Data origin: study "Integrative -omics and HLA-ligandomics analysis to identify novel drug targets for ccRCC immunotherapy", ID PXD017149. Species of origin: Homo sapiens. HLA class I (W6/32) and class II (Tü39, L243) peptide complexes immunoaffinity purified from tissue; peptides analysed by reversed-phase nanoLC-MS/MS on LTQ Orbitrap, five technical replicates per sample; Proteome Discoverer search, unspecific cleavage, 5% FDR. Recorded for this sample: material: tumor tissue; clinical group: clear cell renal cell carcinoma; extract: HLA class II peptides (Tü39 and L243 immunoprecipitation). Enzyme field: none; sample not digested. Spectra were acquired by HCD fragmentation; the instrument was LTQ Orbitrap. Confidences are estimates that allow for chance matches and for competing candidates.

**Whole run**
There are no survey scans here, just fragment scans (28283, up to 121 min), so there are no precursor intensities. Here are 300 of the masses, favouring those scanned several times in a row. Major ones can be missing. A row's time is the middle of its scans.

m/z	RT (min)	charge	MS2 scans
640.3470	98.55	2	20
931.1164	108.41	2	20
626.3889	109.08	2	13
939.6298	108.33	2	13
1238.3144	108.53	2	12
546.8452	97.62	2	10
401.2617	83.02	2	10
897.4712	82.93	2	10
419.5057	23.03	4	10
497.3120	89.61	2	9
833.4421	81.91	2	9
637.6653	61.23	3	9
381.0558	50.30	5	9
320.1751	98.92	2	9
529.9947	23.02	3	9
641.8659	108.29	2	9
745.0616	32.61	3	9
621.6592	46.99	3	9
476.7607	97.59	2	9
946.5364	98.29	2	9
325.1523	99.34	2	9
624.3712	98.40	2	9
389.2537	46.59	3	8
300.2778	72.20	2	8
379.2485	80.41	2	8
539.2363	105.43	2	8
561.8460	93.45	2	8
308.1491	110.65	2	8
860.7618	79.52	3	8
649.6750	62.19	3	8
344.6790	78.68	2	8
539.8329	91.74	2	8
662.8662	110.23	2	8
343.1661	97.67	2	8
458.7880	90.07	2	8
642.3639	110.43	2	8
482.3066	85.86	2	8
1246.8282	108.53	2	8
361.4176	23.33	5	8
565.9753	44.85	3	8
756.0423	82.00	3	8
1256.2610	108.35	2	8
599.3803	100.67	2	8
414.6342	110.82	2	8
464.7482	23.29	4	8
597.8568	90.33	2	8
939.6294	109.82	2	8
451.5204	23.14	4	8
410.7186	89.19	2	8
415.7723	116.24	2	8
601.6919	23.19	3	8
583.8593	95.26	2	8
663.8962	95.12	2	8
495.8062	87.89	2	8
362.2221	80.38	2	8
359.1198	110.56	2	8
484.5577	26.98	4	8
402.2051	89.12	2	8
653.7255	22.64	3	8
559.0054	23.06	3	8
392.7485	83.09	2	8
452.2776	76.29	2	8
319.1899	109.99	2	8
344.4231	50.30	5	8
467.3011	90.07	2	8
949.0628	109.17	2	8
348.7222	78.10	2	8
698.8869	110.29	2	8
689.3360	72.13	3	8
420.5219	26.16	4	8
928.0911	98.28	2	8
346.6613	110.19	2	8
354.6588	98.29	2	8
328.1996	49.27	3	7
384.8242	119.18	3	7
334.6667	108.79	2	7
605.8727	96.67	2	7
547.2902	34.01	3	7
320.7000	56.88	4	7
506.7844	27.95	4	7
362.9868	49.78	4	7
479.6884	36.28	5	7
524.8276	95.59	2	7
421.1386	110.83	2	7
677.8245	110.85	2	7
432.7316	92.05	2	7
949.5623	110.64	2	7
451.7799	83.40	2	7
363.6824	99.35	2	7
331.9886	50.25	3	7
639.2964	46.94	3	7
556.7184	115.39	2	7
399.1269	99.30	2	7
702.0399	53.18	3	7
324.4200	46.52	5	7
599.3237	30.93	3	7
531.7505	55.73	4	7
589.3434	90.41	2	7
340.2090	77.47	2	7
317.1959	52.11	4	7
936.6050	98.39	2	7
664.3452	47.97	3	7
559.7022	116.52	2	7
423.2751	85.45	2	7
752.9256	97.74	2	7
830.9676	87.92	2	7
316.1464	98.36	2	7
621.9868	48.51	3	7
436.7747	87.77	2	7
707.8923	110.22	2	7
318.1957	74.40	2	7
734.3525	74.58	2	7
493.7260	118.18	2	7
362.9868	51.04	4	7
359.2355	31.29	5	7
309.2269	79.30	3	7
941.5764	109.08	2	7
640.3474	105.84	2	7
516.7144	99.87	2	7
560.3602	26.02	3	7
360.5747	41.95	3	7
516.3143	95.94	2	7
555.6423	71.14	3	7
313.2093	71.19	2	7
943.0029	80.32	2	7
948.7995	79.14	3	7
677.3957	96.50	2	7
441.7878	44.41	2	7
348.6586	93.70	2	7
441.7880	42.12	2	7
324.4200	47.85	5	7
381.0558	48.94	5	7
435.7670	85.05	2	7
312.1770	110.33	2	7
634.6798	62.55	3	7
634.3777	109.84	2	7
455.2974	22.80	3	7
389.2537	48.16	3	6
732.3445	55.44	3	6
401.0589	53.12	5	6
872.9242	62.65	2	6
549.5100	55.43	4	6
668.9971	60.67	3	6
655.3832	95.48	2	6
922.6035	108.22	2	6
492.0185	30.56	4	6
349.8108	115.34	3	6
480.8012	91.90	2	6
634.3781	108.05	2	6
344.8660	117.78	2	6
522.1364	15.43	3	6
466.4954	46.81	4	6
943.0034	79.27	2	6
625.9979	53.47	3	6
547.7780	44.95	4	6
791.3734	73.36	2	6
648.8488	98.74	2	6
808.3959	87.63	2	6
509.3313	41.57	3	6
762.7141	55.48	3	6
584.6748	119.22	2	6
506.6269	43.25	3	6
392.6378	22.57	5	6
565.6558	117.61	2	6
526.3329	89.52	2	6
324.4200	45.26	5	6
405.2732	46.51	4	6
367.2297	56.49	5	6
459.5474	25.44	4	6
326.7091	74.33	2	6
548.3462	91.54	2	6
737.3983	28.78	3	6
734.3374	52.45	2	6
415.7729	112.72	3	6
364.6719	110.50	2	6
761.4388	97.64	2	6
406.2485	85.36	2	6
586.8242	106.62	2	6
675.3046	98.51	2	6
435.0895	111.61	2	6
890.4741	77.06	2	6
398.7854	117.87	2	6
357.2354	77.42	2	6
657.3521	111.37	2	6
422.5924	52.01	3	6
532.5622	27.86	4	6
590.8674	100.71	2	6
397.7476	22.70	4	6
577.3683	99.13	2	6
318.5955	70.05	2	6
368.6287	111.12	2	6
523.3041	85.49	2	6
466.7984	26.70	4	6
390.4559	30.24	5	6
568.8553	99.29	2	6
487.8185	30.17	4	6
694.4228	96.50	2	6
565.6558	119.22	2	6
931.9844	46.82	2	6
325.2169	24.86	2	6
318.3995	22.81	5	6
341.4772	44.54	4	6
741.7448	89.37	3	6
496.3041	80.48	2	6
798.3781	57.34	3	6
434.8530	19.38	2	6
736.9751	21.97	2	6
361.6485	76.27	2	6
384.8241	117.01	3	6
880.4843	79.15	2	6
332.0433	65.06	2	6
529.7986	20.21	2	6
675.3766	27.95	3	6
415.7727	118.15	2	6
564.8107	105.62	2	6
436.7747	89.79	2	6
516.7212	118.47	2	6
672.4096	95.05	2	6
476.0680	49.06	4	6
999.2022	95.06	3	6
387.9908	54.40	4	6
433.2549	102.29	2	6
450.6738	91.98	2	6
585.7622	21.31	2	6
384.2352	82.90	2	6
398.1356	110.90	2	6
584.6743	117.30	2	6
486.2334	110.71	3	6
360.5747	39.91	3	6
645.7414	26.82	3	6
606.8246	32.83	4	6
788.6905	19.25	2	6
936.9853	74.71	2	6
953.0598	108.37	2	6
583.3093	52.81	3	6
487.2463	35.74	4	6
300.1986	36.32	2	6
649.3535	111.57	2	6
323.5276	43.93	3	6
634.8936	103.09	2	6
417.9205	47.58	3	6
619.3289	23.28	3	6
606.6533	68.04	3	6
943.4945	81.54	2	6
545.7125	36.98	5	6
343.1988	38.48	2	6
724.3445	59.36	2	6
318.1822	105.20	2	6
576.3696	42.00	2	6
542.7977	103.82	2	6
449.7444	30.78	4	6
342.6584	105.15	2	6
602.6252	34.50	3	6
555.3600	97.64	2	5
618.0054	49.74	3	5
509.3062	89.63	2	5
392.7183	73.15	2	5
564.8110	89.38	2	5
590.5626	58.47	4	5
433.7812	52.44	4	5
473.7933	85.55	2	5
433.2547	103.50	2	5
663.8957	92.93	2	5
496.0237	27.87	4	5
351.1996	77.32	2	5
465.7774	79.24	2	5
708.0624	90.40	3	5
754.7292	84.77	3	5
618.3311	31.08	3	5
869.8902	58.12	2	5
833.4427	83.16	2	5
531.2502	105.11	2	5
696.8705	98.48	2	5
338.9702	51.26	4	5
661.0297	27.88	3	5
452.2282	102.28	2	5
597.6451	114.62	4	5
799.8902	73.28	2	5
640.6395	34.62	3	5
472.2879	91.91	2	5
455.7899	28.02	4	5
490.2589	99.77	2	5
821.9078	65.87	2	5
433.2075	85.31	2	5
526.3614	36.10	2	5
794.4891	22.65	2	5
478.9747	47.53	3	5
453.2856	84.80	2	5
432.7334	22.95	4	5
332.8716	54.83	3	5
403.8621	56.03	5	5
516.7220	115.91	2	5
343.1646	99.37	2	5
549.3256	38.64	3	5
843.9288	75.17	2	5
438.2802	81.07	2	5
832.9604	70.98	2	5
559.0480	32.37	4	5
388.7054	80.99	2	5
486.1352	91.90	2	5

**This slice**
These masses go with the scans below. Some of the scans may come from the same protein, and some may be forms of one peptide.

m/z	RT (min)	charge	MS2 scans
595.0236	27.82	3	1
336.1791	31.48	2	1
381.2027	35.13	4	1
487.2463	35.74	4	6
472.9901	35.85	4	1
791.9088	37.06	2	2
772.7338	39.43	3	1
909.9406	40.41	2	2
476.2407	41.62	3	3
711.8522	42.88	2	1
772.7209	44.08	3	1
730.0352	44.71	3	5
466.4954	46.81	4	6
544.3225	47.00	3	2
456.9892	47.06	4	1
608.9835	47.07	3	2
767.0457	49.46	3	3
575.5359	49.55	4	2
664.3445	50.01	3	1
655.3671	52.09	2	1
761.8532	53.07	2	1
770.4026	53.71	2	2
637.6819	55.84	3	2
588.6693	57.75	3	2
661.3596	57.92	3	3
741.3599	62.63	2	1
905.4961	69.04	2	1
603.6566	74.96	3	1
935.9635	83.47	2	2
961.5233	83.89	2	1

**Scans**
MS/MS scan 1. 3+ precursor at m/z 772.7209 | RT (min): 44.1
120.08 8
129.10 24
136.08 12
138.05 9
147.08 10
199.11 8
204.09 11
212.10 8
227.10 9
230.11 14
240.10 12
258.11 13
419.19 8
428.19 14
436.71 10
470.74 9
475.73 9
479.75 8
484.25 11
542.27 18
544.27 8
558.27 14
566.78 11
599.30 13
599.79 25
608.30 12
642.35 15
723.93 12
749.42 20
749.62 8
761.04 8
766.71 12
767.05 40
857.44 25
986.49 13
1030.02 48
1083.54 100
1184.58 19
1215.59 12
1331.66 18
Peak assignments: 642.35 [y6]; 857.44 [y8 +TN]; 986.49 [y9 +E]; 1083.54 [y10 +P]; 542.27 [y10(2+)]; 1184.58 [y11 +T]; 1331.66 [y12 +F]; 1030.02 [y18(2+)]; 258.11 [b2 +QE]; 436.71 [b7(2+)]; 566.78 [b9(2+) +IF]; 240.10 [b2-H2O]; 428.19 [b7-NH3(2+)]; 484.25 [b8-H2O(2+)]; 558.27 [b9-NH3(2+)]; 1215.59 [b10-H2O]; 608.30 [b10-H2O(2+)]; 230.11 [a2]; 766.71 [p-H2O(3+)]; 767.05 [p-NH3(3+)]; 199.11 [internal-TP]; 212.10 [internal-NP]; 227.10 [internal-EP]; 120.08 [F immonium]
Plausible peptides:
* QEPHRHSIFTPETNPRAGLE	90%
Source protein: Plasminogen (PLG, P00747)

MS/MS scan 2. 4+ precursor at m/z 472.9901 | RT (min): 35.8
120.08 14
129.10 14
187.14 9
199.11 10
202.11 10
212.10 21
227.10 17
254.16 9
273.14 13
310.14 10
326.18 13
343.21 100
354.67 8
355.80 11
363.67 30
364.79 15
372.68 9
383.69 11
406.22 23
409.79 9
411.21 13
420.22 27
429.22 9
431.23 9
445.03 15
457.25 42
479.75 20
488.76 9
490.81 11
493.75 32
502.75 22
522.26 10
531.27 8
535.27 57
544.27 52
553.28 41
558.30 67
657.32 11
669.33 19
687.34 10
Peak assignments: 343.21 [y3 +PRA]; 457.25 [y4 +N]; 558.30 [y5 +T]; 687.34 [y6 +E]; 227.10 [b2 +EP]; 657.32 [b5 +HRH]; 372.68 [b6(2+) +S]; 429.22 [b7(2+) +I]; 502.75 [b8(2+) +F]; 553.28 [b9(2+) +T]; 326.18 [y3-NH3]; 669.33 [y6-H2O]; 383.69 [y7-H2O(2+)]; 363.67 [b6-H2O(2+)]; 420.22 [b7-H2O(2+)]; 493.75 [b8-H2O(2+)]; 544.27 [b9-H2O(2+)]; 199.11 [a2]; 212.10 [internal-NP]; 254.16 [internal-PR]; 431.23 [internal-HRH]; 120.08 [F immonium]
Plausible peptides:
* EPHRHSIFTPETNPRA	99%
Source protein: Plasminogen (PLG, P00747)

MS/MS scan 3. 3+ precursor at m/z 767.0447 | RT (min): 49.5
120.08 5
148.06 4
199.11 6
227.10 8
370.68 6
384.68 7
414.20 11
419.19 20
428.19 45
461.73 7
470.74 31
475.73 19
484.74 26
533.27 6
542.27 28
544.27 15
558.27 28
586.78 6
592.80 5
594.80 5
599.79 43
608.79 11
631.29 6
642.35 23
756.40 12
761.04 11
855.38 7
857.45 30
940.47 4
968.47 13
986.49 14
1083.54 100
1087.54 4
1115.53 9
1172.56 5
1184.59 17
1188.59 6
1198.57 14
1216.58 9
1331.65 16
Compared with scan 1, the neutral mass is about 17.03 Da lighter. The peaks in common include that scan's y6, y8, y9, y10, y10(2+), y11 and y12. Shifted by that mass, divided by the ion's charge: scan 1's b7(2+) to 428.19, b9(2+) to 558.27.
Peak assignments: 148.06 [y1 +E]; 642.35 [y6]; 756.40 [y7 +N]; 857.45 [y8 +T]; 986.49 [y9 +E]; 1083.54 [y10 +P]; 542.27 [y10(2+)]; 1184.59 [y11 +T]; 592.80 [y11(2+)]; 1331.65 [y12 +F]; 631.29 [b5]; 384.68 [b6(2+) +H]; 855.38 [b7 +S]; 428.19 [b7(2+)]; 968.47 [b8 +I]; 484.74 [b8(2+)]; 1115.53 [b9 +F]; 558.27 [b9(2+)]; 1216.58 [b10 +T]; 608.79 [b10(2+)]; 533.27 [y10-H2O(2+)]; 419.19 [b7-H2O(2+)]; 475.73 [b8-H2O(2+)]; 1198.57 [b10-H2O]; 599.79 [b10-H2O(2+)]; 940.47 [a8]; 1087.54 [a9]; 1188.59 [a10]; 761.04 [p-H2O(3+)]; 199.11 [internal-TP]; 227.10 [internal-EP]; 120.08 [F immonium]
Plausible peptides:
* [-17.0265]-QEPHRHSIFTPETNPRAGLE	99%
Source protein: Plasminogen (PLG, P00747)

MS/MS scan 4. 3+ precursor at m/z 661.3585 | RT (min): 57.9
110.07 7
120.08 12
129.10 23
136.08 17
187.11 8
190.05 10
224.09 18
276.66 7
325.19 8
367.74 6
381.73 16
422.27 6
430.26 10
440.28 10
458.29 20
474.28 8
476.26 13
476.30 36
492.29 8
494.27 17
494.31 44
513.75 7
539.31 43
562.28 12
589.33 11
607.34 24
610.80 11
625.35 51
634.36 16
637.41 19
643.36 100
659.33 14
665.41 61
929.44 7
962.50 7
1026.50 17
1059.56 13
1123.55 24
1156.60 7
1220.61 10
Peak assignments: 929.44 [y9]; 1026.50 [y10 +P]; 513.75 [y10(2+)]; 1123.55 [y11 +P]; 562.28 [y11(2+)]; 1220.61 [y12 +P]; 610.80 [y12(2+)]; 659.33 [y13(2+) +P]; 276.66 [b5(2+)]; 665.41 [b6 +L]; 381.73 [b7(2+) +P]; 430.26 [b8(2+) +P]; 962.50 [y10-CH4SO]; 1059.56 [y11-CH4SO]; 1156.60 [y12-CH4SO]; 637.41 [a6]
Plausible peptides:
* ARNLPLPPPPPPRGGDLM[+15.9949]A	90%
Source protein: Heterogeneous nuclear ribonucleoprotein K (HNRNPK, P61978)

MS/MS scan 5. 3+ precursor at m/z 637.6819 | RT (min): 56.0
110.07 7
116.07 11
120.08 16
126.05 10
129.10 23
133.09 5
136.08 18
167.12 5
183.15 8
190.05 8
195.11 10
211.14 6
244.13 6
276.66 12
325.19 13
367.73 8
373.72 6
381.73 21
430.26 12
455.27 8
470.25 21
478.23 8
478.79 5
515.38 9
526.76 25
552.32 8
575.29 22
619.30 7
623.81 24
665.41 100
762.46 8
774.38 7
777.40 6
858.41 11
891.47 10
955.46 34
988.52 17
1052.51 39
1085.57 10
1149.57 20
Compared with scan 4, this peptide measures about 71.03 Da lighter. The peaks in common include that scan's b5(2+), b6, b7(2+) and b8(2+). Shifted by that mass, divided by the ion's charge: scan 4's y9 to 858.41 (y8 here), y10 to 955.46 (y9 here), y10(2+) to 478.23 (y9(2+) here), y11 to 1052.51 (y10 here), y11(2+) to 526.76 (y10(2+) here).
Peak assignments: 858.41 [y8]; 955.46 [y9 +P]; 478.23 [y9(2+)]; 1052.51 [y10 +P]; 526.76 [y10(2+)]; 1149.57 [y11 +P]; 575.29 [y11(2+)]; 623.81 [y12(2+) +P]; 455.27 [b4]; 552.32 [b5 +P]; 276.66 [b5(2+)]; 665.41 [b6 +L]; 762.46 [b7 +P]; 381.73 [b7(2+)]; 430.26 [b8(2+) +P]; 478.79 [b9(2+) +P]; 891.47 [y9-CH4SO]; 988.52 [y10-CH4SO]; 1085.57 [y11-CH4SO]; 167.12 [internal-PP-CO]; 183.15 [internal-LP-CO]; 195.11 [internal-PP]; 211.14 [internal-LP]
Plausible peptides:
* ARNLPLPPPPPPRGGDLM[+15.9949]	90%
Source protein: Heterogeneous nuclear ribonucleoprotein K (HNRNPK, P61978)

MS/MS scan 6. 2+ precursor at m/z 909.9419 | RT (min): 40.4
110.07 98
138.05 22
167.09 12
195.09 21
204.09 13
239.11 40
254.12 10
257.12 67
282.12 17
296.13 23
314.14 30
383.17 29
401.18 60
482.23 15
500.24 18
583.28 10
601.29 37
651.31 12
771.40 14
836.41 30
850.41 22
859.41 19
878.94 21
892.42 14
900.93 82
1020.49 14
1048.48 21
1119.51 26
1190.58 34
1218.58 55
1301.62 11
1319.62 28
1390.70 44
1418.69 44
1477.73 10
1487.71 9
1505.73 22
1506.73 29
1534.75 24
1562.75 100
Peak assignments: 257.12 [y2 +HT]; 314.14 [y3 +G]; 401.18 [y4 +S]; 500.24 [y5 +V]; 601.29 [y6 +T]; 771.40 [y8 +AV]; 1048.48 [b10]; 1119.51 [b11 +A]; 1218.58 [b12 +V]; 1319.62 [b13 +T]; 1418.69 [b14 +V]; 1505.73 [b15 +S]; 1562.75 [b16 +G]; 850.41 [b17(2+) +H]; 239.11 [y2-H2O]; 296.13 [y3-H2O]; 383.17 [y4-H2O]; 482.23 [y5-H2O]; 583.28 [y6-H2O]; 1301.62 [b13-H2O]; 651.31 [b13-H2O(2+)]; 1487.71 [b15-H2O]; 1190.58 [a12]; 1390.70 [a14]; 1477.73 [a15]; 1534.75 [a16]; 900.93 [p-H2O(2+)]; 167.09 [internal-GH-CO]; 195.09 [internal-GH]; 282.12 [internal-SGH]; 110.07 [H immonium]; 1506.73 [b15 iso1]
Plausible peptides:
* GTGENYRGNVAVTVSGHT	90%
Source protein: Plasminogen (PLG, P00747)

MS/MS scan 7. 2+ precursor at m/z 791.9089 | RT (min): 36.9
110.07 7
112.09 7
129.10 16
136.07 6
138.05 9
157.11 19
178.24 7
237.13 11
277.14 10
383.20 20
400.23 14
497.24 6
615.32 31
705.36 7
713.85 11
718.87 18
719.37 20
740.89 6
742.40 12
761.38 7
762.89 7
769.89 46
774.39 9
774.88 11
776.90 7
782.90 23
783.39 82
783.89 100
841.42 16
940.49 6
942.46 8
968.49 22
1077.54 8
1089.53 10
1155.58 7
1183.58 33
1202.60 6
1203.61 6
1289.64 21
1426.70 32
Peak assignments: 400.23 [y4]; 615.32 [y6 +TN]; 841.42 [y8 +PE]; 942.46 [y9 +T]; 1089.53 [y10 +F]; 1202.60 [y11 +I]; 1289.64 [y12 +S]; 1426.70 [y13 +H]; 713.85 [y13(2+)]; 742.40 [b6]; 968.49 [b8 +PE]; 1183.58 [b10 +TN]; 718.87 [b12(2+) +PR]; 383.20 [y4-NH3]; 497.24 [y5-NH3]; 277.14 [b2-NH3]; 940.49 [a8]; 1155.58 [a10]; 782.90 [p-H2O(2+)]; 783.39 [p-NH3(2+)]; 110.07 [H immonium]; 112.09 [R-NH3 immonium]; 719.37 [b12(2+) iso1]; 783.89 [p-NH3(2+) iso1]; 1203.61 [y11 iso1]
Plausible peptides:
* RHSIFTPETNPRAG	99%
Source protein: Plasminogen (PLG, P00747)

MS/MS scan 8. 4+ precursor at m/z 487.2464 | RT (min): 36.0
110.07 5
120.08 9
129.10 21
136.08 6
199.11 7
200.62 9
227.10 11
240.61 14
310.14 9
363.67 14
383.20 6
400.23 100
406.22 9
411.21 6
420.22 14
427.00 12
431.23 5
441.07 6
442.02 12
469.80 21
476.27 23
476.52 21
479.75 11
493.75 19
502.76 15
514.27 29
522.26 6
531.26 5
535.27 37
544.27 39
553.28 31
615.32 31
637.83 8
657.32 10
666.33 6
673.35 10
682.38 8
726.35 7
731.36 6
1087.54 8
Compared with scan 2, the neutral mass is about 57.03 Da heavier. Shared peaks include that scan's b2, b5, b8(2+) and b9(2+). Shifted by that mass: that scan's y3 to 400.23 (y4 here), y4 to 514.27 (y5 here), y5 to 615.32 (y6 here).
Peak assignments: 400.23 [y4]; 200.62 [y4(2+)]; 514.27 [y5 +N]; 615.32 [y6 +T]; 227.10 [b2 +EP]; 657.32 [b5 +HRH]; 502.76 [b8(2+) +SIF]; 553.28 [b9(2+) +T]; 666.33 [b11(2+) +PE]; 383.20 [y4-NH3]; 363.67 [b6-H2O(2+)]; 420.22 [b7-H2O(2+)]; 493.75 [b8-H2O(2+)]; 1087.54 [b9-H2O]; 544.27 [b9-H2O(2+)]; 199.11 [a2]; 431.23 [internal-HRH]; 110.07 [H immonium]; 120.08 [F immonium]
Plausible peptides:
* EPHRHSIFTPETNPRAG	90%
Source protein: Plasminogen (PLG, P00747)

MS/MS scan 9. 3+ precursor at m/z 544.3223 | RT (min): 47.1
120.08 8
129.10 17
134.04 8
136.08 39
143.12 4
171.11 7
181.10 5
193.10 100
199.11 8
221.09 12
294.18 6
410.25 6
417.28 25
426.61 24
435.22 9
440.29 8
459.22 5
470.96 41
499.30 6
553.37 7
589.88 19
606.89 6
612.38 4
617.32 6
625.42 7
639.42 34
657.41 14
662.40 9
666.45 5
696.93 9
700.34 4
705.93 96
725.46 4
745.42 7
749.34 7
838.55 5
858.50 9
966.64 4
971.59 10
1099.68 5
Peak assignments: 134.04 [y1 +D]; 617.32 [y6]; 745.42 [y7 +K]; 858.50 [y8 +L]; 971.59 [y9 +I]; 1099.68 [y10 +K]; 606.89 [y11(2+) +I]; 657.41 [y12(2+) +T]; 705.93 [y13(2+) +P]; 470.96 [y13(3+)]; 221.09 [b2 +GY]; 696.93 [y13-H2O(2+)]; 193.10 [a2]; 143.12 [internal-AV-CO]; 171.11 [internal-AV]; 181.10 [internal-PT-H2O]; 199.11 [internal-PT]; 440.29 [internal-PTIK]; 553.37 [internal-PTIKI]; 666.45 [internal-PTIKIL]; 136.08 [Y immonium]
Plausible peptides:
* GYPTIKILKKGQAVD	99%
Source protein: Protein disulfide-isomerase A4 (PDIA4, P13667)

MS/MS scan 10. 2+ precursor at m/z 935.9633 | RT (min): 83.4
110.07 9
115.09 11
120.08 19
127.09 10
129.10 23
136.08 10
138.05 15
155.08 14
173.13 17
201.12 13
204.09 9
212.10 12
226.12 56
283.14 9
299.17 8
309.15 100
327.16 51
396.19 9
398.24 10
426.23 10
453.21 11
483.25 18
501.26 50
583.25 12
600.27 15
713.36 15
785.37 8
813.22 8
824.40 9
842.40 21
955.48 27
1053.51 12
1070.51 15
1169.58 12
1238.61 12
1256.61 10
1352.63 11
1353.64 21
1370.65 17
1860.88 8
Peak assignments: 501.26 [y5]; 155.08 [b2 +GP]; 453.21 [b5 +PSN]; 600.27 [b6 +F]; 713.36 [b7 +L]; 842.40 [b8 +E]; 955.48 [b9 +I]; 1070.51 [b10 +D]; 1169.58 [b11 +V]; 1256.61 [b12 +S]; 1370.65 [b13 +N]; 483.25 [y5-H2O]; 583.25 [b6-NH3]; 824.40 [b8-H2O]; 1238.61 [b12-H2O]; 1352.63 [b13-H2O]; 127.09 [a2]; 173.13 [internal-TV-CO]; 201.12 [internal-TV]; 212.10 [internal-NP]; 226.12 [internal-PQ]; 309.15 [internal-PQT-H2O]; 327.16 [internal-PQT]; 396.19 [internal-PPSN]; 426.23 [internal-PQTV]; 120.08 [F immonium]
Plausible peptides:
* GPPSNFLEIDVSNPQTVG	99%
Source protein: Sorting nexin-3 (SNX3, O60493)

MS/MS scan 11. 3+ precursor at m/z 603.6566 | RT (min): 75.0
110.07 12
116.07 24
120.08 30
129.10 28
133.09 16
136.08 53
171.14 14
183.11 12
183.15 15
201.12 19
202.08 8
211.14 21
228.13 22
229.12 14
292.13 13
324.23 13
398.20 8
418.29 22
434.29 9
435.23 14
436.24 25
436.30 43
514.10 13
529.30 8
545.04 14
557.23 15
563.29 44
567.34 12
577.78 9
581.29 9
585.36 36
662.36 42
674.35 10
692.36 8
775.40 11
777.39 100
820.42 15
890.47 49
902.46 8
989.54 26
Peak assignments: 116.07 [y1 +P]; 435.23 [y3 +RY]; 563.29 [y4 +Q]; 662.36 [y5 +V]; 777.39 [y6 +D]; 890.47 [y7 +L]; 989.54 [y8 +V]; 228.13 [b2 +LN]; 529.30 [b5 +SLT]; 692.36 [b6 +Y]; 820.42 [b7 +Q]; 674.35 [b6-H2O]; 902.46 [b8-NH3]; 183.11 [internal-SL-H2O]; 201.12 [internal-SL]; 202.08 [internal-NS]; 229.12 [internal-LD]; 292.13 [internal-YQ]; 136.08 [Y immonium]
Plausible peptides:
* LNSLTYQVLDVQRYP	99%
Source protein: Beta-1,4-galactosyltransferase 1 (B4GALT1, P15291)

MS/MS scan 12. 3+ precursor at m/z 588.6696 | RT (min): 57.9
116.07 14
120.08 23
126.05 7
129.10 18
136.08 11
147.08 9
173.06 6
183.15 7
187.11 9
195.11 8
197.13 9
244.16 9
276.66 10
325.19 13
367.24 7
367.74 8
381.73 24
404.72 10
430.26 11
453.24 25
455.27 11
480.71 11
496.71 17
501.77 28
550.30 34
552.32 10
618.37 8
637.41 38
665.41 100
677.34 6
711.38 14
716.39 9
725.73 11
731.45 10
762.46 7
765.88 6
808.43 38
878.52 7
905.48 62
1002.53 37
Against scan 5, this peptide measures about 147.04 Da lighter. Shared peaks include that scan's b4, b5, b5(2+), b6, b7, b7(2+) and b8(2+). Shifted by that mass, divided by the ion's charge: that scan's y8 to 711.38 (y7 here), y9 to 808.43 (y8 here), y9(2+) to 404.72 (y8(2+) here), y10 to 905.48 (y9 here), y10(2+) to 453.24 (y9(2+) here).
Peak assignments: 711.38 [y7]; 808.43 [y8 +P]; 404.72 [y8(2+)]; 905.48 [y9 +P]; 453.24 [y9(2+)]; 1002.53 [y10 +P]; 501.77 [y10(2+)]; 550.30 [y11(2+) +P]; 455.27 [b4]; 552.32 [b5 +P]; 276.66 [b5(2+)]; 665.41 [b6 +L]; 762.46 [b7 +P]; 381.73 [b7(2+)]; 430.26 [b8(2+) +P]; 637.41 [a6]; 173.06 [internal-GD]; 195.11 [internal-PP]
Plausible peptides:
* ARNLPLPPPPPPRGGDL	90%
Source protein: Heterogeneous nuclear ribonucleoprotein K (HNRNPK, P61978)

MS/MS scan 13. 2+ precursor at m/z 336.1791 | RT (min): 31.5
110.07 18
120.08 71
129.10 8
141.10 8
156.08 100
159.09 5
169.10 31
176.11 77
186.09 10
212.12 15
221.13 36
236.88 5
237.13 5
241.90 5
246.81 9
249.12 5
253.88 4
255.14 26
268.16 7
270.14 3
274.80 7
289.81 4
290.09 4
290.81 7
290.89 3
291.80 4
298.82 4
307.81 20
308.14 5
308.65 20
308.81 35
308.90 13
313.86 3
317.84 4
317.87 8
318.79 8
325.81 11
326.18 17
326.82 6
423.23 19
Peak assignments: none
Plausible peptides: unassigned

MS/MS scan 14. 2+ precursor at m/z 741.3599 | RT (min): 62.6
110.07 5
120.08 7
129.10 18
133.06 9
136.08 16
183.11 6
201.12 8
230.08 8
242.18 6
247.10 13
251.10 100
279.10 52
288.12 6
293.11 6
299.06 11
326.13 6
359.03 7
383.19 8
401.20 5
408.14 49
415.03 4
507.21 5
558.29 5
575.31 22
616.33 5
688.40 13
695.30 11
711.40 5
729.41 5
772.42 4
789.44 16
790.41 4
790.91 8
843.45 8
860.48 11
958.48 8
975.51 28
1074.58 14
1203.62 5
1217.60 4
Peak assignments: 133.06 [y1 +N]; 247.10 [y2 +N]; 575.31 [y5 +KSL]; 688.40 [y6 +L]; 789.44 [y7 +T]; 860.48 [y8 +A]; 975.51 [y9 +D]; 1074.58 [y10 +V]; 1203.62 [y11 +E]; 279.10 [b2 +DY]; 408.14 [b3 +E]; 507.21 [b4 +V]; 230.08 [y2-NH3]; 558.29 [y5-NH3]; 772.42 [y7-NH3]; 843.45 [y8-NH3]; 958.48 [y9-NH3]; 1217.60 [b11-H2O]; 251.10 [a2]; 183.11 [internal-SL-H2O]; 201.12 [internal-SL]; 242.18 [internal-LK]; 288.12 [internal-DAT]; 293.11 [internal-YE]; 401.20 [internal-DATL]; 136.08 [Y immonium]
Plausible peptides:
* DYEVDATLKSLNN	99%
Source protein: Collagen alpha-2(I) chain (COL1A2, P08123)

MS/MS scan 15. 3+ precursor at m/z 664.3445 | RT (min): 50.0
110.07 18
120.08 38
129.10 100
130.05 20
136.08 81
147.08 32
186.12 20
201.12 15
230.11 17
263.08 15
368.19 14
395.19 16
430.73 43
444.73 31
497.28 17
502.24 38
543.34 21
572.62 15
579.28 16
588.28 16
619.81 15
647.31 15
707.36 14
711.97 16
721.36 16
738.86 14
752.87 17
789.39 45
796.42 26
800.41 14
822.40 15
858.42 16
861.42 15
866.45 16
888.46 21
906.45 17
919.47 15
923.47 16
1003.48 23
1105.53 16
Peak assignments: 147.08 [y1 +Q]; 497.28 [b4]; 789.39 [b6 +YE]; 395.19 [b6(2+)]; 888.46 [b7 +V]; 444.73 [b7(2+)]; 1003.48 [b8 +D]; 502.24 [b8(2+)]; 588.28 [b10(2+) +AT]; 130.05 [y1-NH3]; 738.86 [y13-H2O(2+)]; 579.28 [b10-H2O(2+)]; 800.41 [b14-NH3(2+)]; 201.12 [internal-SL]; 136.08 [Y immonium]
Plausible peptides:
* RPKDYEVDATLKSLNNQ	90%
Source protein: Collagen alpha-2(I) chain (COL1A2, P08123)

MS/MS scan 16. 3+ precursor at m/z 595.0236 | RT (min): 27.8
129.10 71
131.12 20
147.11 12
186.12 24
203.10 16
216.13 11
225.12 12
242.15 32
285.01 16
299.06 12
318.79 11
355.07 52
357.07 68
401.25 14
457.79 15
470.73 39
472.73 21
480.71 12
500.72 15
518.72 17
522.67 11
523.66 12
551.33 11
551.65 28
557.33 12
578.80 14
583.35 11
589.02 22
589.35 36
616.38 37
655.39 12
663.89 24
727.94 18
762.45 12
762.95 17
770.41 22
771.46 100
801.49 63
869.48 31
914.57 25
Peak assignments: 147.11 [y1 +K]; 616.38 [y6]; 801.49 [y8 +GK]; 401.25 [y8(2+)]; 914.57 [y9 +I]; 457.79 [y9(2+)]; 663.89 [y14(2+)]; 727.94 [y15(2+) +K]; 771.46 [y16(2+) +S]; 557.33 [y17(3+) +Q]; 242.15 [b2 +LQ]; 770.41 [b8]; 869.48 [b9 +V]; 129.10 [y1-H2O]; 655.39 [y14-NH3(2+)]; 762.95 [y16-NH3(2+)]; 225.12 [b2-NH3]; 589.02 [p-H2O(3+)]; 589.35 [p-NH3(3+)]; 186.12 [internal-GK]; 216.13 [internal-SK]
Plausible peptides:
* LQSKNAGAVIGKGGKNIK	99%
Source protein: Heterogeneous nuclear ribonucleoprotein K (HNRNPK, P61978)

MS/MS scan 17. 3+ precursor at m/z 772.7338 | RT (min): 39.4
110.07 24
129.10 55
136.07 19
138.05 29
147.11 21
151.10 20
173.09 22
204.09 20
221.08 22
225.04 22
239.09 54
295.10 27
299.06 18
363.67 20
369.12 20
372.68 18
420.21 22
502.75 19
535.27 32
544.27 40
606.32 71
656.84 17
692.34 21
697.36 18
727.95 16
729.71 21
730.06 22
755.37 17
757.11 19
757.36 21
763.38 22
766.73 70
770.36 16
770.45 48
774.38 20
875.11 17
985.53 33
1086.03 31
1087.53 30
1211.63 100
Against scan 8, the neutral mass is about 370.22 Da heavier. Recurring here: that scan's b8(2+). Moved by the same mass: scan 8's y4 to 770.45 (y7 here), y6 to 985.53 (y9 here).
Peak assignments: 147.11 [y1 +K]; 770.45 [y7]; 985.53 [y9 +TN]; 1211.63 [y11 +PE]; 606.32 [y11(2+)]; 656.84 [y12(2+) +T]; 697.36 [y18(3+)]; 729.71 [y19(3+) +P]; 372.68 [b6(2+)]; 502.75 [b8(2+) +IF]; 129.10 [y1-H2O]; 363.67 [b6-H2O(2+)]; 420.21 [b7-H2O(2+)]; 1087.53 [b9-H2O]; 544.27 [b9-H2O(2+)]; 766.73 [p-H2O(3+)]; 110.07 [H immonium]
Plausible peptides:
* EPHRHSIFTPETNPRAGLEK	90%
Source protein: Plasminogen (PLG, P00747)

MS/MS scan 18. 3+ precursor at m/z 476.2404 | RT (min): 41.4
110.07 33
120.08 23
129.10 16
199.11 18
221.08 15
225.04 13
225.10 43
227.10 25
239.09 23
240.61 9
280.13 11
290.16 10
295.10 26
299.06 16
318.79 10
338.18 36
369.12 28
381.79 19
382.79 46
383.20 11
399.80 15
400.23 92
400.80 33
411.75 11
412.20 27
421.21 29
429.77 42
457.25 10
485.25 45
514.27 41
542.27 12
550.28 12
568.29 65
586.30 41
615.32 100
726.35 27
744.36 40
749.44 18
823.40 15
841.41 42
Against scan 7, this peptide measures about 156.10 Da lighter. Recurring here: scan 7's y4, y6 and y8. Moved by the same mass: that scan's b6 to 586.30 (b5 here).
Peak assignments: 400.23 [y4]; 514.27 [y5 +N]; 615.32 [y6 +T]; 744.36 [y7 +E]; 841.41 [y8 +P]; 421.21 [y8(2+)]; 225.10 [b2 +HS]; 338.18 [b3 +I]; 485.25 [b4 +F]; 586.30 [b5 +T]; 383.20 [y4-NH3]; 726.35 [y7-H2O]; 823.40 [y8-H2O]; 412.20 [y8-H2O(2+)]; 568.29 [b5-H2O]; 457.25 [a4]; 199.11 [internal-TP]; 227.10 [internal-PE]; 110.07 [H immonium]; 120.08 [F immonium]
Plausible peptides:
* HSIFTPETNPRAG	99%
Source protein: Plasminogen (PLG, P00747)

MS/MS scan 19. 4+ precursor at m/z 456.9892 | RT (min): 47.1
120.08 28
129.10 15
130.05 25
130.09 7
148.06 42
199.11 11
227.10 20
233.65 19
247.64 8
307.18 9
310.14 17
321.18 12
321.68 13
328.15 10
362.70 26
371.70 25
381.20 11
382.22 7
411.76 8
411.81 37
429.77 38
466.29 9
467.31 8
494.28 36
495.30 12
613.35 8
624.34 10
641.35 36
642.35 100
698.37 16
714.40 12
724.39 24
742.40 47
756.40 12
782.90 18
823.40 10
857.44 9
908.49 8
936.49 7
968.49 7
Relative to scan 7, this peptide measures about 242.12 Da heavier. The peaks in common include that scan's b6 and b8. Shifted by that mass: scan 7's y4 to 642.35 (y6 here), y6 to 857.44 (y8 here).
Peak assignments: 148.06 [y1 +E]; 642.35 [y6]; 321.68 [y6(2+)]; 756.40 [y7 +N]; 857.44 [y8 +T]; 381.20 [b3 +RHS]; 494.28 [b4 +I]; 247.64 [b4(2+)]; 641.35 [b5 +F]; 321.18 [b5(2+)]; 742.40 [b6 +T]; 371.70 [b6(2+)]; 968.49 [b8 +PE]; 782.90 [b14(2+)]; 130.05 [y1-H2O]; 624.34 [y6-H2O]; 724.39 [b6-H2O]; 362.70 [b6-H2O(2+)]; 466.29 [a4]; 613.35 [a5]; 714.40 [a6]; 199.11 [internal-TP]; 227.10 [internal-PE]; 310.14 [internal-TPE-H2O]; 328.15 [internal-TPE]; 382.22 [internal-PRAG]; 495.30 [internal-PRAGL]; 120.08 [F immonium]
Plausible peptides:
* RHSIFTPETNPRAGLE	99%
Source protein: Plasminogen (PLG, P00747)

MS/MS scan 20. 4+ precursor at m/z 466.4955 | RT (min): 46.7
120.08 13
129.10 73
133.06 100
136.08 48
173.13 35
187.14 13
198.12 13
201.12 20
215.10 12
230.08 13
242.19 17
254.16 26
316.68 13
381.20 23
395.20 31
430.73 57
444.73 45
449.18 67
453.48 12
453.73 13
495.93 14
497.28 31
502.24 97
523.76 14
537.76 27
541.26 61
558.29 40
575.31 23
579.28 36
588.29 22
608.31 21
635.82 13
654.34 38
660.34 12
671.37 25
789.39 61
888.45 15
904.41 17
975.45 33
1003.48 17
Relative to scan 15, this peptide measures about 128.06 Da lighter. Shared peaks include that scan's b4, b6, b6(2+), b7, b7(2+), b8, b8(2+) and b10(2+).
Peak assignments: 133.06 [y1 +N]; 575.31 [y5]; 254.16 [b2 +RP]; 497.28 [b4 +KD]; 660.34 [b5 +Y]; 789.39 [b6 +E]; 395.20 [b6(2+)]; 888.45 [b7 +V]; 444.73 [b7(2+)]; 1003.48 [b8 +D]; 502.24 [b8(2+)]; 537.76 [b9(2+) +A]; 588.29 [b10(2+) +T]; 230.08 [y2-NH3]; 558.29 [y5-NH3]; 671.37 [y6-NH3]; 579.28 [b10-H2O(2+)]; 635.82 [b11-H2O(2+)]; 173.13 [internal-SL-CO]; 201.12 [internal-SL]; 215.10 [internal-VD]; 242.19 [internal-LK]; 136.08 [Y immonium]
Plausible peptides:
* RPKDYEVDATLKSLNN	99%
Source protein: Collagen alpha-2(I) chain (COL1A2, P08123)

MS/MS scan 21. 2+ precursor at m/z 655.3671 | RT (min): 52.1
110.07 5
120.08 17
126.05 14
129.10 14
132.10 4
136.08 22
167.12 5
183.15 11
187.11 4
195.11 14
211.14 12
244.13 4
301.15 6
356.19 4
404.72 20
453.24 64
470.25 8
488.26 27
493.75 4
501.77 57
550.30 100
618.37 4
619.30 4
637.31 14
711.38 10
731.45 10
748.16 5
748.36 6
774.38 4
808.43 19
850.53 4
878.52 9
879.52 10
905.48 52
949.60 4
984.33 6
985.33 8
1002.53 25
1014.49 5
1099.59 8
Against scan 12, this peptide measures about 454.27 Da lighter. Shared peaks include that scan's y7, y8, y8(2+), y9, y9(2+), y10, y10(2+) and y11(2+). Moved by the same mass: that scan's b6 to 211.14 (b2 here).
Peak assignments: 132.10 [y1 +L]; 711.38 [y7]; 356.19 [y7(2+)]; 808.43 [y8 +P]; 404.72 [y8(2+)]; 905.48 [y9 +P]; 453.24 [y9(2+)]; 1002.53 [y10 +P]; 501.77 [y10(2+)]; 1099.59 [y11 +P]; 550.30 [y11(2+)]; 211.14 [b2 +PL]; 183.15 [a2]; 167.12 [internal-PP-CO]; 195.11 [internal-PP]
Plausible peptides:
* PLPPPPPPRGGDL	98%
Source protein: Heterogeneous nuclear ribonucleoprotein K (HNRNPK, P61978)

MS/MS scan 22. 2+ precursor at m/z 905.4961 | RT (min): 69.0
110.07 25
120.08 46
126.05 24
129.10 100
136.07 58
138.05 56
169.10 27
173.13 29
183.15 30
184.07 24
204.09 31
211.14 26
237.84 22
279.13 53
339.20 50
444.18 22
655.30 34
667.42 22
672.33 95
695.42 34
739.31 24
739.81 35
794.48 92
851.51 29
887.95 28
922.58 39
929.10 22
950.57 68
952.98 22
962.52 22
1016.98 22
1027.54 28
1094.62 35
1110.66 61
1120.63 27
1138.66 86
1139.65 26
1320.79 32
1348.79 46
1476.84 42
Peak assignments: 672.33 [y7]; 695.42 [b6]; 794.48 [b7 +V]; 851.51 [b8 +G]; 950.57 [b9 +V]; 1138.66 [b11 +ST]; 1348.79 [b13 +PL]; 1476.84 [b14 +Q]; 444.18 [y5-H2O]; 655.30 [y7-NH3]; 667.42 [a6]; 922.58 [a9]; 1110.66 [a11]; 1320.79 [a13]; 339.20 [internal-LPQ]
Plausible peptides:
* SRLPQLVGVSTPLQGGSN	90%
Source protein: Beta-1,4-galactosyltransferase 1 (B4GALT1, P15291)

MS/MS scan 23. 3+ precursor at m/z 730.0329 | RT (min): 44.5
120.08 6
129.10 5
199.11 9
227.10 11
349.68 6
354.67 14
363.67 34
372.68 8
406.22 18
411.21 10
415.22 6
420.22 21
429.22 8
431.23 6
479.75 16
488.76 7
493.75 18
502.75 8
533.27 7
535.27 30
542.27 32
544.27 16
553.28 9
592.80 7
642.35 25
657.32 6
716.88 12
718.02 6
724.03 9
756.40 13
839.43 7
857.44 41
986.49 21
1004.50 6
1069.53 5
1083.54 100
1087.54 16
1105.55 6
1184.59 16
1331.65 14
Relative to scan 1, this peptide measures about 128.06 Da lighter. The peaks in common include that scan's y6, y9, y10, y10(2+) and y11. Shifted by that mass, divided by the ion's charge: scan 1's b7(2+) to 372.68 (b6(2+) here), b9(2+) to 502.75 (b8(2+) here).
Peak assignments: 642.35 [y6]; 756.40 [y7 +N]; 986.49 [y9 +ET]; 493.75 [y9(2+)]; 1083.54 [y10 +P]; 542.27 [y10(2+)]; 1184.59 [y11 +T]; 592.80 [y11(2+)]; 227.10 [b2 +EP]; 657.32 [b5 +HRH]; 372.68 [b6(2+) +S]; 429.22 [b7(2+) +I]; 1004.50 [b8 +F]; 502.75 [b8(2+)]; 1105.55 [b9 +T]; 553.28 [b9(2+)]; 1331.65 [b11 +PE]; 533.27 [y10-H2O(2+)]; 363.67 [b6-H2O(2+)]; 839.43 [b7-H2O]; 420.22 [b7-H2O(2+)]; 1087.54 [b9-H2O]; 544.27 [b9-H2O(2+)]; 199.11 [a2]; 724.03 [p-H2O(3+)]; 431.23 [internal-HRH]; 120.08 [F immonium]
Plausible peptides:
* EPHRHSIFTPETNPRAGLE	99%
Source protein: Plasminogen (PLG, P00747)

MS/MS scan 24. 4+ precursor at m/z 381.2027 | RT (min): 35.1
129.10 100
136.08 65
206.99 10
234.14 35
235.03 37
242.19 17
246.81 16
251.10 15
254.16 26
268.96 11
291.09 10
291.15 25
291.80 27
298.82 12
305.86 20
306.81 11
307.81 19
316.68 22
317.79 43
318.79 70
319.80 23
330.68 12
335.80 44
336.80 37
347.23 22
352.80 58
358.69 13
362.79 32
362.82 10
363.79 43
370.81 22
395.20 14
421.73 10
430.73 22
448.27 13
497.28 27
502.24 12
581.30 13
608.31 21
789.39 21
Against scan 20, the neutral mass is about 341.17 Da lighter. The peaks in common include that scan's b2, b4, b6, b6(2+) and b8(2+). Shifted by that mass: scan 20's y5 to 234.14 (y2 here).
Peak assignments: 234.14 [y2 +KS]; 347.23 [y3 +L]; 448.27 [y4 +T]; 254.16 [b2 +RP]; 497.28 [b4 +KD]; 330.68 [b5(2+) +Y]; 789.39 [b6 +E]; 395.20 [b6(2+)]; 502.24 [b8(2+) +VD]; 136.08 [Y immonium]
Plausible peptides:
* RPKDYEVDATLKS	99%
Source protein: Collagen alpha-2(I) chain (COL1A2, P08123)

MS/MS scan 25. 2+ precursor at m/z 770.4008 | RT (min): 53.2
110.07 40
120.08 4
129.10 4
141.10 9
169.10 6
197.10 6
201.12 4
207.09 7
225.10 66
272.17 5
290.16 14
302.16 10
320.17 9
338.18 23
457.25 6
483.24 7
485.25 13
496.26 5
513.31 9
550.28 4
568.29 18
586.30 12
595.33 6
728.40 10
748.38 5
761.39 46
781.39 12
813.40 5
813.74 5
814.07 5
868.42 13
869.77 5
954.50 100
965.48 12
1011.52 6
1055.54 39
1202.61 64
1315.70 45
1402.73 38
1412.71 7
Against scan 18, this peptide measures about 113.09 Da heavier. The peaks in common include that scan's b2, b3, b4 and b5. Shifted by that mass: that scan's y4 to 513.31 (y5 here), y6 to 728.40 (y7 here), y8 to 954.50 (y9 here).
Peak assignments: 513.31 [y5]; 728.40 [y7 +TN]; 954.50 [y9 +PE]; 1055.54 [y10 +T]; 1202.61 [y11 +F]; 1315.70 [y12 +I]; 1402.73 [y13 +S]; 225.10 [b2 +HS]; 338.18 [b3 +I]; 485.25 [b4 +F]; 586.30 [b5 +T]; 207.09 [b2-H2O]; 320.17 [b3-H2O]; 568.29 [b5-H2O]; 197.10 [a2]; 457.25 [a4]; 761.39 [p-H2O(2+)]; 201.12 [internal-SI]; 110.07 [H immonium]; 120.08 [F immonium]
Plausible peptides:
* HSIFTPETNPRAGL	99%
Source protein: Plasminogen (PLG, P00747)

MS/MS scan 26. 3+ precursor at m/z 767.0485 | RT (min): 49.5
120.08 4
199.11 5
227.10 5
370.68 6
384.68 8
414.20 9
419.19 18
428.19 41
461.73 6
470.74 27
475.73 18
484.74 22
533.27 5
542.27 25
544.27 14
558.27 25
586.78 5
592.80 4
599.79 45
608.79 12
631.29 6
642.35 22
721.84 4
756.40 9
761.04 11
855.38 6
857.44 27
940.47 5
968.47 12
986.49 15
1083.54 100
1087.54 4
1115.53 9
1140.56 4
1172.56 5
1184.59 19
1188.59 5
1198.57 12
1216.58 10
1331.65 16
The same precursor as scan 3 and at about the same time. Shared peaks include that scan's y7, y8, y9, y10, y10(2+), y11, y11(2+) and y12.
Peak assignments: 642.35 [y6]; 756.40 [y7 +N]; 857.44 [y8 +T]; 986.49 [y9 +E]; 1083.54 [y10 +P]; 542.27 [y10(2+)]; 1184.59 [y11 +T]; 592.80 [y11(2+)]; 1331.65 [y12 +F]; 631.29 [b5]; 384.68 [b6(2+) +H]; 855.38 [b7 +S]; 428.19 [b7(2+)]; 968.47 [b8 +I]; 484.74 [b8(2+)]; 1115.53 [b9 +F]; 558.27 [b9(2+)]; 1216.58 [b10 +T]; 608.79 [b10(2+)]; 721.84 [b12(2+) +PE]; 533.27 [y10-H2O(2+)]; 419.19 [b7-H2O(2+)]; 475.73 [b8-H2O(2+)]; 1198.57 [b10-H2O]; 599.79 [b10-H2O(2+)]; 940.47 [a8]; 1087.54 [a9]; 1188.59 [a10]; 761.04 [p-H2O(3+)]; 199.11 [internal-TP]; 227.10 [internal-EP]; 120.08 [F immonium]
Plausible peptides:
* [-17.0265]-QEPHRHSIFTPETNPRAGLE	99%
Source protein: Plasminogen (PLG, P00747)

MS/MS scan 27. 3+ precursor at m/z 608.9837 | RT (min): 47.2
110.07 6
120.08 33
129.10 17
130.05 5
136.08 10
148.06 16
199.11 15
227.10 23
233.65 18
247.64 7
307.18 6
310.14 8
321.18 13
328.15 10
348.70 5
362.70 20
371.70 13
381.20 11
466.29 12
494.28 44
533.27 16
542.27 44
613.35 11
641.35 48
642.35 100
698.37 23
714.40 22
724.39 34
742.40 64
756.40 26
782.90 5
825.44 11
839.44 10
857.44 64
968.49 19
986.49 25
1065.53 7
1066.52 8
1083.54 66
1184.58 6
Same neutral mass as scan 19, at another charge and at about the same time. Recurring here: that scan's b6, b6(2+), b8, b14(2+), y1, y6, y7 and y8.
Peak assignments: 148.06 [y1 +E]; 642.35 [y6]; 756.40 [y7 +N]; 857.44 [y8 +T]; 986.49 [y9 +E]; 1083.54 [y10 +P]; 542.27 [y10(2+)]; 1184.58 [y11 +T]; 381.20 [b3 +RHS]; 494.28 [b4 +I]; 247.64 [b4(2+)]; 641.35 [b5 +F]; 321.18 [b5(2+)]; 742.40 [b6 +T]; 371.70 [b6(2+)]; 968.49 [b8 +PE]; 782.90 [b14(2+)]; 130.05 [y1-H2O]; 1065.53 [y10-H2O]; 1066.52 [y10-NH3]; 533.27 [y10-H2O(2+)]; 724.39 [b6-H2O]; 362.70 [b6-H2O(2+)]; 466.29 [a4]; 613.35 [a5]; 714.40 [a6]; 199.11 [internal-TP]; 227.10 [internal-PE]; 310.14 [internal-TPE-H2O]; 328.15 [internal-TPE]; 110.07 [H immonium]; 120.08 [F immonium]
Plausible peptides:
* RHSIFTPETNPRAGLE	99%
Source protein: Plasminogen (PLG, P00747)

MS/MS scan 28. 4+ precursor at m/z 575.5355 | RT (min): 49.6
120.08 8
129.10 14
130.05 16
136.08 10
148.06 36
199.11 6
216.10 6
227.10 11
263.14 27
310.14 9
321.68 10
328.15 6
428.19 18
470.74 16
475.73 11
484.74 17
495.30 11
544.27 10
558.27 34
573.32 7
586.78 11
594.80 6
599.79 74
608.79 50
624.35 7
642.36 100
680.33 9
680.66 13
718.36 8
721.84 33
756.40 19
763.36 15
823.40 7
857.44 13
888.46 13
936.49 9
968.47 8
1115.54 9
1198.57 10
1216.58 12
The same neutral mass as scan 3, in a different charge state and at about the same time. Shared peaks include that scan's b9, b9(2+), b10, b10(2+), y1, y6, y7 and y8.
Peak assignments: 148.06 [y1 +E]; 642.36 [y6]; 321.68 [y6(2+)]; 756.40 [y7 +N]; 857.44 [y8 +T]; 428.19 [b7(2+)]; 968.47 [b8 +I]; 484.74 [b8(2+)]; 1115.54 [b9 +F]; 558.27 [b9(2+)]; 1216.58 [b10 +T]; 608.79 [b10(2+)]; 721.84 [b12(2+) +PE]; 680.33 [b18(3+)]; 130.05 [y1-H2O]; 624.35 [y6-H2O]; 475.73 [b8-H2O(2+)]; 1198.57 [b10-H2O]; 599.79 [b10-H2O(2+)]; 763.36 [b13-H2O(2+)]; 310.14 [a3]; 199.11 [internal-TP]; 216.10 [internal-TN]; 227.10 [internal-EP]; 328.15 [internal-TPE]; 495.30 [internal-PRAGL]; 120.08 [F immonium]; 680.66 [b18(3+) iso1]
Plausible peptides:
* [-17.0265]-QEPHRHSIFTPETNPRAGLE	90%
Source protein: Plasminogen (PLG, P00747)

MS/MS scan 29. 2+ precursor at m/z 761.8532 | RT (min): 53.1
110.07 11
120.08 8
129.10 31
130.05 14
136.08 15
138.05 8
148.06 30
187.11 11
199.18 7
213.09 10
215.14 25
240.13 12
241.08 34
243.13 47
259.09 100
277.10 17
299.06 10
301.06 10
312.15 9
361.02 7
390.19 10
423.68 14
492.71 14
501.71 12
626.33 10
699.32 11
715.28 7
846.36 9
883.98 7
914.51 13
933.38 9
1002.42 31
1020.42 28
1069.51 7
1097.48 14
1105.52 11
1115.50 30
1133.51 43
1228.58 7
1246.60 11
Peak assignments: 148.06 [y1 +E]; 277.10 [y2 +E]; 390.19 [y3 +L]; 240.13 [b2 +[-17.0265]-QK]; 699.32 [b7]; 846.36 [b8 +M[+15.9949]]; 423.68 [b8(2+)]; 1020.42 [b10 +SS]; 1133.51 [b11 +I]; 1246.60 [b12 +L]; 130.05 [y1-H2O]; 259.09 [y2-H2O]; 1002.42 [b10-H2O]; 501.71 [b10-H2O(2+)]; 1069.51 [b11-CH4SO]; 1115.50 [b11-H2O]; 1228.58 [b12-H2O]; 1105.52 [a11]; 215.14 [internal-LE-CO]; 243.13 [internal-LE]
Plausible peptides:
* [-17.0265]-QKTGTAEM[+15.9949]SSILEE	99%
Source protein: ATP synthase F(1) complex subunit alpha, mitochondrial (ATP5F1A, P25705)

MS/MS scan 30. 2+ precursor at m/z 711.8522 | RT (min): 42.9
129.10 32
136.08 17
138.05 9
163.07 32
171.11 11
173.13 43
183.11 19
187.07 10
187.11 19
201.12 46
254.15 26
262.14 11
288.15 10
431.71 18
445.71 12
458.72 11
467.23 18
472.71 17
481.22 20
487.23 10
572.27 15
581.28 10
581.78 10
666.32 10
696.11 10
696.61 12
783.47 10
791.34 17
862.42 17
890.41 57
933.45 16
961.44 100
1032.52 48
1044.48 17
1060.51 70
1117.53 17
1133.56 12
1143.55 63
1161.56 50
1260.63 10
Peak assignments: 163.07 [y2 +SG]; 262.14 [y3 +V]; 187.07 [b2 +GE]; 791.34 [b7]; 890.41 [b8 +V]; 445.71 [b8(2+)]; 961.44 [b9 +A]; 481.22 [b9(2+)]; 1060.51 [b10 +V]; 1161.56 [b11 +T]; 581.28 [b11(2+)]; 1260.63 [b12 +V]; 472.71 [b9-NH3(2+)]; 1143.55 [b11-H2O]; 572.27 [b11-H2O(2+)]; 862.42 [a8]; 933.45 [a9]; 1032.52 [a10]; 1133.56 [a11]; 171.11 [internal-VA]; 173.13 [internal-VT-CO]; 183.11 [internal-VT-H2O]; 187.11 [internal-VS]; 201.12 [internal-VT]; 288.15 [internal-TVS]; 136.08 [Y immonium]; 581.78 [b11(2+) iso1]
Plausible peptides:
* GENYRGNVAVTVSG	99%
Source protein: Plasminogen (PLG, P00747)

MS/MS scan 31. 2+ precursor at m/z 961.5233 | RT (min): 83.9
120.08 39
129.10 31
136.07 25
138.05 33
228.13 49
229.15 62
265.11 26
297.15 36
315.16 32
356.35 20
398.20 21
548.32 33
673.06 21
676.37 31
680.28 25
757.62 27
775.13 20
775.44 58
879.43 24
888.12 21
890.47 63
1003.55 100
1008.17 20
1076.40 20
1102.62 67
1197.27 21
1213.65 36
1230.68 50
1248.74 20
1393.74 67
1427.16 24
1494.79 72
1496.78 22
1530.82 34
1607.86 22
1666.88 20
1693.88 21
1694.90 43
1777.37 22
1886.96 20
Against scan 11, the neutral mass is about 113.08 Da heavier. Recurring here: that scan's b2. Shifted by that mass: scan 11's y1 to 229.15 (y2 here), y3 to 548.32 (y4 here), y4 to 676.37 (y5 here), y5 to 775.44 (y6 here), y6 to 890.47 (y7 here).
Peak assignments: 229.15 [y2 +PL]; 548.32 [y4 +RY]; 676.37 [y5 +Q]; 775.44 [y6 +V]; 890.47 [y7 +D]; 1003.55 [y8 +L]; 1102.62 [y9 +V]; 1230.68 [y10 +Q]; 1393.74 [y11 +Y]; 1494.79 [y12 +T]; 1607.86 [y13 +L]; 1694.90 [y14 +S]; 228.13 [b2 +LN]; 315.16 [b3 +S]; 1530.82 [b13]; 1693.88 [b14 +Y]; 1213.65 [y10-NH3]; 297.15 [b3-H2O]; 136.07 [Y immonium]
Plausible peptides:
* LNSLTYQVLDVQRYPL	99%
Source protein: Beta-1,4-galactosyltransferase 1 (B4GALT1, P15291)

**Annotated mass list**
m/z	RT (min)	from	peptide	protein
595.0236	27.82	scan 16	LQSKNAGAVIGKGGKNIK	HNRNPK
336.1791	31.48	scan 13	no label	-
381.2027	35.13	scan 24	RPKDYEVDATLKS	COL1A2
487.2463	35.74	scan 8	EPHRHSIFTPETNPRAG	PLG
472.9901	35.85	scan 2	EPHRHSIFTPETNPRA	PLG
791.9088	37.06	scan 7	RHSIFTPETNPRAG	PLG
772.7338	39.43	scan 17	EPHRHSIFTPETNPRAGLEK	PLG
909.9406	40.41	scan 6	GTGENYRGNVAVTVSGHT	PLG
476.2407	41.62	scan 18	HSIFTPETNPRAG	PLG
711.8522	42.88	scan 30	GENYRGNVAVTVSG	PLG
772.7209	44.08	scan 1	QEPHRHSIFTPETNPRAGLE	PLG
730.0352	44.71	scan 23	EPHRHSIFTPETNPRAGLE	PLG
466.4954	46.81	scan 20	RPKDYEVDATLKSLNN	COL1A2
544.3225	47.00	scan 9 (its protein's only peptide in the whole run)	GYPTIKILKKGQAVD	PDIA4 (rests on one peptide)
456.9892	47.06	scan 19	RHSIFTPETNPRAGLE	PLG
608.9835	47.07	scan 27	RHSIFTPETNPRAGLE	PLG
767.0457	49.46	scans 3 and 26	[-17.0265]-QEPHRHSIFTPETNPRAGLE	PLG
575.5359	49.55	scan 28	[-17.0265]-QEPHRHSIFTPETNPRAGLE	PLG
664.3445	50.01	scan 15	RPKDYEVDATLKSLNNQ	COL1A2
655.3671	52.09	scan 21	PLPPPPPPRGGDL	HNRNPK
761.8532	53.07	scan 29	[-17.0265]-QKTGTAEM[+15.9949]SSILEE	ATP5F1A
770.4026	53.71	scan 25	HSIFTPETNPRAGL	PLG
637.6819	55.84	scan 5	ARNLPLPPPPPPRGGDLM[+15.9949]	HNRNPK
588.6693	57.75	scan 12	ARNLPLPPPPPPRGGDL	HNRNPK
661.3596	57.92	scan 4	ARNLPLPPPPPPRGGDLM[+15.9949]A	HNRNPK
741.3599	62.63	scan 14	DYEVDATLKSLNN	COL1A2
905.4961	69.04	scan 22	SRLPQLVGVSTPLQGGSN	B4GALT1
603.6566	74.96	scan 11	LNSLTYQVLDVQRYP	B4GALT1
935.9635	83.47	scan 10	GPPSNFLEIDVSNPQTVG	SNX3
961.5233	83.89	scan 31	LNSLTYQVLDVQRYPL	B4GALT1

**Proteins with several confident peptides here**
- Scans 1, 2, 3, 6, 7, 8, 17, 18, 19, 23, 25, 26, 27, 28 and 30: 11 peptides of Plasminogen (PLG, P00747). These scans cover residues 278-295 and 508-528 of its 810 residues.
- Scans 4, 5, 12, 16 and 21: 5 peptides of Heterogeneous nuclear ribonucleoprotein K (HNRNPK, P61978). These scans cover residues 49-66 and 304-322 of its 463 residues.
- Scans 11, 22 and 31: 3 peptides of Beta-1,4-galactosyltransferase 1 (B4GALT1, P15291). These scans cover residues 48-65 and 371-386 of its 398 residues.
- Scans 14, 15, 20 and 24: 4 peptides of Collagen alpha-2(I) chain (COL1A2, P08123). These scans cover residues 1129-1145 of its 1366 residues.